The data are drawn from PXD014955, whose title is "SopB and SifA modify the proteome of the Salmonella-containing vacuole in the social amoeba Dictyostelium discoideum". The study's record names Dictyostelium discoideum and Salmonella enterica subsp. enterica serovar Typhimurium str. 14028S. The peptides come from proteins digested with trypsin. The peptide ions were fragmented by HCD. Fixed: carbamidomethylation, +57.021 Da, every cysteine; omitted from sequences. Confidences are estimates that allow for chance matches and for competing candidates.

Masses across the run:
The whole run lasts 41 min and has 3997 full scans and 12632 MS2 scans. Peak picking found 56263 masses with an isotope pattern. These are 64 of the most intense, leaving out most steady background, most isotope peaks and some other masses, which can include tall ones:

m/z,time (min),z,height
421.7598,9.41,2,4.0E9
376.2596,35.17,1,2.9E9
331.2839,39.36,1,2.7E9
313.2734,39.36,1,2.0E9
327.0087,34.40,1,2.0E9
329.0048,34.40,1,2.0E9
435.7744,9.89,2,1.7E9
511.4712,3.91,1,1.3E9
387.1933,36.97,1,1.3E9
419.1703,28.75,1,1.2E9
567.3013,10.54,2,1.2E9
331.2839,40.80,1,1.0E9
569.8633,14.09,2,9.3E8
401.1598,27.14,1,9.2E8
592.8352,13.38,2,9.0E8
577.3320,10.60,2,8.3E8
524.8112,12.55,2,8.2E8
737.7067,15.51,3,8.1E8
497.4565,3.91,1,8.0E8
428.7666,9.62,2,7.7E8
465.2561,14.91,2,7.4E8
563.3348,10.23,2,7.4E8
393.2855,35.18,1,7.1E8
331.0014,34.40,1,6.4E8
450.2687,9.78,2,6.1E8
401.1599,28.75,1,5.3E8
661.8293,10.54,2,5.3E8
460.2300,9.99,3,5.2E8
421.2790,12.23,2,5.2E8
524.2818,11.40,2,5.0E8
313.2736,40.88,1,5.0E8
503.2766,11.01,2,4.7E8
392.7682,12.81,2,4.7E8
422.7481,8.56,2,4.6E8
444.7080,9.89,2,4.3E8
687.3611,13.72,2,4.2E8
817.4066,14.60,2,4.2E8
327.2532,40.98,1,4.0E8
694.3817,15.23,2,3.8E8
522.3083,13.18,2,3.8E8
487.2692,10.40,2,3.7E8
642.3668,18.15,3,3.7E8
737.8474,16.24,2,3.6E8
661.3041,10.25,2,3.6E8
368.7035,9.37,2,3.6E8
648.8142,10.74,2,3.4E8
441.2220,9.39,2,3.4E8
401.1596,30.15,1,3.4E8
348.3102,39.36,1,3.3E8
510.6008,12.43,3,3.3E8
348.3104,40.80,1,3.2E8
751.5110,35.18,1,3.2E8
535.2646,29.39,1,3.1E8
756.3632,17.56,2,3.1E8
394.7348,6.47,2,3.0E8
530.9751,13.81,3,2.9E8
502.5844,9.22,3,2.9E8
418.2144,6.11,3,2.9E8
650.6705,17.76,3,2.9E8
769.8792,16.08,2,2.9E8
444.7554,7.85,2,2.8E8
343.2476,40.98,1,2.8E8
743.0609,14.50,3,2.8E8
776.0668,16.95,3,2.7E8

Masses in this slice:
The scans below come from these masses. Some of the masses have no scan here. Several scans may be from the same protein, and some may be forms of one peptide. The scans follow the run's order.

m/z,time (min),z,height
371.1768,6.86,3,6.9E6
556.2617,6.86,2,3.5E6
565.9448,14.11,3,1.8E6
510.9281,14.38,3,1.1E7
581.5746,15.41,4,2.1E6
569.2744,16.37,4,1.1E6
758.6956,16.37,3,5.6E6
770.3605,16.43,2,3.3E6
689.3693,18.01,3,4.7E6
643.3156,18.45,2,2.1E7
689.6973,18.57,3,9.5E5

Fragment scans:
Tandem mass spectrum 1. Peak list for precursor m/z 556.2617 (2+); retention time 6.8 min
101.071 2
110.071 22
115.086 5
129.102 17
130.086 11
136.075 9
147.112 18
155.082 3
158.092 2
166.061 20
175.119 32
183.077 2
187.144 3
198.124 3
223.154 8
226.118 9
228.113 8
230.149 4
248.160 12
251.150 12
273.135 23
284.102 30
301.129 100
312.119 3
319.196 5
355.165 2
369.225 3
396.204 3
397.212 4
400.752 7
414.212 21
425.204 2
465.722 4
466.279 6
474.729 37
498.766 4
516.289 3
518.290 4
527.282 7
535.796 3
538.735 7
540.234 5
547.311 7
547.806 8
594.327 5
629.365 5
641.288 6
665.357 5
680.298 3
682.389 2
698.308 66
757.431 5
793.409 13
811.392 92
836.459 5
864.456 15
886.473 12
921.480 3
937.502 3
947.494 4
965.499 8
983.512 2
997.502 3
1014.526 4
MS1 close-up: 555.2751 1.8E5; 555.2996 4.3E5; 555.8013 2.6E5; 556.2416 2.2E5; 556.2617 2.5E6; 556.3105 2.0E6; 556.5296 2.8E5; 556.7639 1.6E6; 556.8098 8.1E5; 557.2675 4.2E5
Peptide call: YHLGTSYDR - confident, 99%
Peaks accounted for:
175.119	y1
540.234	y4
641.288	y5
698.308	y6
811.392	y7
474.729	y8²⁺
301.129	b2
414.212	b3
158.092	y1-NH3
680.298	y6-H2O
465.722	y8-H2O²⁺
396.204	b3-H2O
273.135	a2
223.154	internal HL-CO
251.150	internal HL
110.071	H immonium
136.075	Y immonium

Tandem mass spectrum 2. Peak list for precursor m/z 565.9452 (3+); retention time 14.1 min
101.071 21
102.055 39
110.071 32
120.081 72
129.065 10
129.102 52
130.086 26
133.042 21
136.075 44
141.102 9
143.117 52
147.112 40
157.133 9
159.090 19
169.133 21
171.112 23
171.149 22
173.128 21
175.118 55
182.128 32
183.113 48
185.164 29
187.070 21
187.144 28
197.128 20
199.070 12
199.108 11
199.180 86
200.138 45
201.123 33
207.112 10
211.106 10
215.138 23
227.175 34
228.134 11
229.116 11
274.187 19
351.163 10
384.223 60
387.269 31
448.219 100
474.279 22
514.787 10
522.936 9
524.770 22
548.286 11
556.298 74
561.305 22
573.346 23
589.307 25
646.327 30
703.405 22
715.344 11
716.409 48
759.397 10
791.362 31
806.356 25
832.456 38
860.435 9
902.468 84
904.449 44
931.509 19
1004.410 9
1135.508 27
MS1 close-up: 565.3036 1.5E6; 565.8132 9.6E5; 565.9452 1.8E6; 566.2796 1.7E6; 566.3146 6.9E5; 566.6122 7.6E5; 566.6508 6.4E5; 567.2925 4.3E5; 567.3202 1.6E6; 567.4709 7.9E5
Peptide call: RFGLDGCESLIPGM[Oxidation]K - confident, 99%
Peaks accounted for:
147.112	y1
351.163	y3
448.219	y4
561.305	y5
474.279	b4
589.307	b5
646.327	b6
806.356	b7
1135.508	b10
129.102	y1-H2O
130.086	y1-NH3
384.223	y4-CH4SO
1004.410	b9-H2O
102.055	E immonium
120.081	F immonium
133.042	C(cam) immonium

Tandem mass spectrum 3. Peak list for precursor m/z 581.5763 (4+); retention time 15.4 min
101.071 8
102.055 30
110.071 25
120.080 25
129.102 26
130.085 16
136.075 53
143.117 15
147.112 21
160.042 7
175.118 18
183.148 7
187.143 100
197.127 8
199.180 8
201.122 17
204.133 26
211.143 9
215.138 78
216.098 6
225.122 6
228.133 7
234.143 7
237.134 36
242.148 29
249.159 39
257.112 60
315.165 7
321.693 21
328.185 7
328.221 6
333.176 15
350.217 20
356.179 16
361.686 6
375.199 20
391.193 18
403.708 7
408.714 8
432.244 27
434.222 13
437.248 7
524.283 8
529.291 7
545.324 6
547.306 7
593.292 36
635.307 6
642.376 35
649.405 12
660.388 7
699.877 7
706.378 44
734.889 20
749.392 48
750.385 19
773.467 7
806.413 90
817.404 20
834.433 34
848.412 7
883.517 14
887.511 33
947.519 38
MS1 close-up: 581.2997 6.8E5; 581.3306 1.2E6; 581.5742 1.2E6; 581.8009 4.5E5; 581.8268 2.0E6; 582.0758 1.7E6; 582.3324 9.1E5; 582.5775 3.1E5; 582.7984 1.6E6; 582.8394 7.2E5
Peptide call: VHLSLVANPSHLEAVNPLVEGK - confident, 99%
Peaks accounted for:
147.112	y1
204.133	y2
333.176	y3
432.244	y4
545.324	y5
642.376	y6
321.693	y6²⁺
237.134	b2
350.217	b3
437.248	b4
649.405	b6
734.889	b14²⁺
129.102	y1-H2O
130.085	y1-NH3
315.165	y3-H2O
635.307	internal PSHLEA
102.055	E immonium
110.071	H immonium

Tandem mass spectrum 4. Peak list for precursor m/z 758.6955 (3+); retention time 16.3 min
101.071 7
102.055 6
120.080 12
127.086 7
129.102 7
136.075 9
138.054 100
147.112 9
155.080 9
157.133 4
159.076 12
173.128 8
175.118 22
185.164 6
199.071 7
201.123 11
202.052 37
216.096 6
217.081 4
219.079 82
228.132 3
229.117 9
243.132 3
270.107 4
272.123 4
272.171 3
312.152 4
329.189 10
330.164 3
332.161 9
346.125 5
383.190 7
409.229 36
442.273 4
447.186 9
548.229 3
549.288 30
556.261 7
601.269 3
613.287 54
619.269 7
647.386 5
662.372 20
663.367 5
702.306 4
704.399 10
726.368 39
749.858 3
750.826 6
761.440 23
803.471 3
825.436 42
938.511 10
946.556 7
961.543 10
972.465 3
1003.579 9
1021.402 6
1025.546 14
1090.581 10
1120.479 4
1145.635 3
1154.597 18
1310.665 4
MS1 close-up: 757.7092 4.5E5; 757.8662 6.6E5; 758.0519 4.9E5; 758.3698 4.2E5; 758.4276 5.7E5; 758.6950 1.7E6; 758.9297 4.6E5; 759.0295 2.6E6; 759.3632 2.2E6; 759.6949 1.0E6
Peptide call: AM[Oxidation]IDTATEDGVESIVLGM[Oxidation]PHR - confident, 99%
Peaks accounted for:
175.118	y1
409.229	y3
556.261	y4
613.287	y5
726.368	y6
825.436	y7
938.511	y8
1025.546	y9
1154.597	y10
1310.665	y12
219.079	b2
332.161	b3
447.186	b4
548.229	b5
619.269	b6
1021.402	b10
1120.479	b11
549.288	y5-CH4SO
662.372	y6-CH4SO
761.440	y7-CH4SO
961.543	y9-CH4SO
155.080	b2-CH4SO
383.190	b4-CH4SO
601.269	b6-H2O
702.306	b7-H2O
173.128	internal SI-CO
199.071	internal DT-H2O
201.123	internal SI
217.081	internal DT
229.117	internal ID
272.123	internal DGV
312.152	internal IDT-H2O
330.164	internal IDT
102.055	E immonium

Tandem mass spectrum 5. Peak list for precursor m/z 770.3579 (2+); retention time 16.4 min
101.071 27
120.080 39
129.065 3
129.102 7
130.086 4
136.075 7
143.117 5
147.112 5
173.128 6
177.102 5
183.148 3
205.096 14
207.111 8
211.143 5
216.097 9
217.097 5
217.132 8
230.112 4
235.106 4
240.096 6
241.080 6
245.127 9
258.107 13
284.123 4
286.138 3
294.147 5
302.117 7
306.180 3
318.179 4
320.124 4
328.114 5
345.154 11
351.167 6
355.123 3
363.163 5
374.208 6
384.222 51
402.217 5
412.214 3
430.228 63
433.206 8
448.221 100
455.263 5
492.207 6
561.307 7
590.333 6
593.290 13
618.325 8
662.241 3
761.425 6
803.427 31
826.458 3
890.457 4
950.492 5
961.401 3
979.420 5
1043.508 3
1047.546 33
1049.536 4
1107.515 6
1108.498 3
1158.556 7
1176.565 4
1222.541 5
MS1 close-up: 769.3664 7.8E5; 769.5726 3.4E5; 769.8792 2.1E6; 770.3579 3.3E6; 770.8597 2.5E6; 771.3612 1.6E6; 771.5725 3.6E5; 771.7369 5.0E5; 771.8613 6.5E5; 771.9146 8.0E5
Compared with scan 2, this peptide measures about 156.11 Da lighter. Shared peaks include scan 2's y1, y3, y4 and y5. Shifted by that mass: that scan's b5 to 433.206 (b4 here).
Peptide call: FGLDGCESLIPGM[Oxidation]K - probable, 90%
Peaks accounted for:
147.112	y1
294.147	y2
351.167	y3
448.221	y4
561.307	y5
761.425	y7
890.457	y8
1107.515	y10
1222.541	y11
205.096	b2
318.179	b3
433.206	b4
979.420	b9
129.102	y1-H2O
130.086	y1-NH3
384.222	y4-CH4SO
1043.508	y10-CH4SO
961.401	b9-H2O
177.102	a2
286.138	internal GLD
302.117	internal PGM[Oxidation]
120.080	F immonium
Likely also present: FSQEPFPLYPGEK (2+, m/z 769.88): b2 235.106, b3 363.163, y4 430.228, b4 492.207, y5 593.290, y7 803.427, y8 950.492, y9 1047.546

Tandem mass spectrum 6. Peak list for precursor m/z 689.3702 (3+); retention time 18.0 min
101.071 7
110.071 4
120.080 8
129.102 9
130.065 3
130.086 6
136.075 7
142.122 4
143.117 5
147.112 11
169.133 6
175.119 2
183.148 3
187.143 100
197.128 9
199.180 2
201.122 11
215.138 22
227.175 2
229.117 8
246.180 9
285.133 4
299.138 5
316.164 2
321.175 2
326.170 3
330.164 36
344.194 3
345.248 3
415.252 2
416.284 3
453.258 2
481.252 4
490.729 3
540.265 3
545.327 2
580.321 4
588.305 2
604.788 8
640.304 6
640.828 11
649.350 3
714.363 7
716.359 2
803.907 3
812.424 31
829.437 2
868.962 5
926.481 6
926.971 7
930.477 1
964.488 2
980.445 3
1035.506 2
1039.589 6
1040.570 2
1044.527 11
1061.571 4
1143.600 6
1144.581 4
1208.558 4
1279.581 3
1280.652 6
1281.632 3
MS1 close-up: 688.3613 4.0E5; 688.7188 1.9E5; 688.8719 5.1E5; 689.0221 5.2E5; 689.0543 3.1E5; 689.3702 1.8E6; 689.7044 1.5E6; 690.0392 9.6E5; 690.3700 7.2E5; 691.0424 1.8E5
Peptide call: TIDIPVFHVNGDNVEAVVK - confident, 99%
Peaks accounted for:
147.112	y1
246.180	y2
345.248	y3
416.284	y4
545.327	y5
930.477	y9
1044.527	y10
1143.600	y11
1280.652	y12
640.828	y12²⁺
714.363	y13²⁺
812.424	y15²⁺
868.962	y16²⁺
926.481	y17²⁺
215.138	b2
330.164	b3
129.102	y1-H2O
130.086	y1-NH3
803.907	y15-NH3²⁺
197.128	b2-H2O
588.305	b11-H2O²⁺
187.143	a2
201.122	internal ID-CO
229.117	internal ID
285.133	internal FH
326.170	internal DIP
344.194	internal PVF
481.252	internal PVFH
580.321	internal PVFHV
110.071	H immonium
120.080	F immonium

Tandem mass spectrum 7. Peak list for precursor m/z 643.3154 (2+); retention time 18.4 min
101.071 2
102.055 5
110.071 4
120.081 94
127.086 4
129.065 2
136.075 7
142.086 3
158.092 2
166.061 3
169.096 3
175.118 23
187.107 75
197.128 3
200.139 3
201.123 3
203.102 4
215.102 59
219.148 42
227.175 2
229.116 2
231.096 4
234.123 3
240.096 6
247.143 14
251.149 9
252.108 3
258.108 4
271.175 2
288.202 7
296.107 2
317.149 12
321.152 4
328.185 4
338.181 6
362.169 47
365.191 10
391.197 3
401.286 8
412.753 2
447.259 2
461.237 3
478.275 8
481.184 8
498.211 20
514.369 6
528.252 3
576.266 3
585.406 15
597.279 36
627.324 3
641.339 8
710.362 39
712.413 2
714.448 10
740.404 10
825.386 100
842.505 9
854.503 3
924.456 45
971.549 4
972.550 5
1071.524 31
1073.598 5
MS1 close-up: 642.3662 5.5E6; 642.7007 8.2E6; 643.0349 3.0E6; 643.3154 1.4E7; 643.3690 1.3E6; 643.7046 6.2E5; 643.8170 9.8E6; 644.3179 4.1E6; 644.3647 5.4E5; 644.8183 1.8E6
Peptide call: DVFVDIVCYR - confident, 99%
Peaks accounted for:
175.118	y1
338.181	y2
498.211	y3
597.279	y4
710.362	y5
825.386	y6
924.456	y7
1071.524	y8
215.102	b2
362.169	b3
461.237	b4
576.266	b5
158.092	y1-NH3
321.152	y2-NH3
481.184	y3-NH3
187.107	a2
201.123	internal DI-CO
219.148	internal VF-CO
229.116	internal DI
247.143	internal VF
328.185	internal VDI
120.081	F immonium
136.075	Y immonium
Likely also present: IHNIYVLTEQEALLLR (3+, m/z 642.37): b2 251.149, y2 288.202, b3 365.191, y3 401.286, b4 478.275, y4 514.369, y5 585.406, b5 641.339, y6 714.448, b6 740.404, y7 842.505, y8 971.549

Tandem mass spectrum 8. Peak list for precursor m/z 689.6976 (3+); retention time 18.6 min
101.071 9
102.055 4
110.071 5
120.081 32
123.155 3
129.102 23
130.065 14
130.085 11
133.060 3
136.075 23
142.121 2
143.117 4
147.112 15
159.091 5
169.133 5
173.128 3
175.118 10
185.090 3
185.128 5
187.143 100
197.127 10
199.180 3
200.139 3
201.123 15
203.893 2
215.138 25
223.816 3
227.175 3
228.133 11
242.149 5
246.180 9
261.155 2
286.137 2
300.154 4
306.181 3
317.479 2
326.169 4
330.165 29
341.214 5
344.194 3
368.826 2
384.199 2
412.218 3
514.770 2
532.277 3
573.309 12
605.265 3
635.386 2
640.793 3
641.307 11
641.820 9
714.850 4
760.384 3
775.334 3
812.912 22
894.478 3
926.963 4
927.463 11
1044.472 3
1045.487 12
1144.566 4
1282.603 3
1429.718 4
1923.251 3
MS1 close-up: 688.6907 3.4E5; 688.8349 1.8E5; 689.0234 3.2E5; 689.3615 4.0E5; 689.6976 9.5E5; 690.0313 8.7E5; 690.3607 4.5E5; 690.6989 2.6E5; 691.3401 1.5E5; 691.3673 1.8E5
Against scan 6, the neutral mass is about 0.98 Da heavier. The peaks in common include scan 6's b2, b3, y1 and y2. Moved by the same mass, divided by the ion's charge: scan 6's y10 to 1045.487, y11 to 1144.566, y13²⁺ to 714.850, y15²⁺ to 812.912, y17²⁺ to 926.963.
Peptide call: TIDIPVFHVN[Deamidated]GDNVEAVVK - likely, 65%; or TIDIPVFHVNGDN[Deamidated]VEAVVK - unlikely, 15%
Peaks accounted for (best match):
147.112	y1
246.180	y2
173.128	y3²⁺
1045.487	y10
1144.566	y11
714.850	y13²⁺
812.912	y15²⁺
926.963	y17²⁺
215.138	b2
330.165	b3
129.102	y1-H2O
130.085	y1-NH3
197.127	b2-H2O
187.143	a2
300.154	internal VEA
326.169	internal DIP
344.194	internal PVF
384.199	internal VFH
102.055	E immonium
110.071	H immonium
120.081	F immonium

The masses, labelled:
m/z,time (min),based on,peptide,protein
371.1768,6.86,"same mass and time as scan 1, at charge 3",YHLGTSYDR,ogdh
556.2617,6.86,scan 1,YHLGTSYDR,ogdh
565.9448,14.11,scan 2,RFGLDGCESLIPGM[Oxidation]K,ogdh
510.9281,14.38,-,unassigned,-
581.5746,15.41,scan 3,VHLSLVANPSHLEAVNPLVEGK,ogdh
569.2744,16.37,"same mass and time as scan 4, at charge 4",AM[Oxidation]IDTATEDGVESIVLGM[Oxidation]PHR,ogdh
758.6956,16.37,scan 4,AM[Oxidation]IDTATEDGVESIVLGM[Oxidation]PHR,ogdh
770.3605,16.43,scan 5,FGLDGCESLIPGM[Oxidation]K,ogdh
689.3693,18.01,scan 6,TIDIPVFHVNGDNVEAVVK,ogdh
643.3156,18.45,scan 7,DVFVDIVCYR,ogdh
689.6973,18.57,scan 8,TIDIPVFHVN[Deamidated]GDNVEAVVK (uncertain),"ogdh, if the peptide is right"

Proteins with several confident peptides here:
- Scans 1, 2, 3, 4, 5, 6 and 7: 7 peptides of 2-oxoglutarate dehydrogenase, mitochondrial (ogdh, Q54JE4). These scans cover residues 267-302, 342-350, 358-379, 459-477 and 492-501 of its 1013 residues. Scan 8 may belong here too.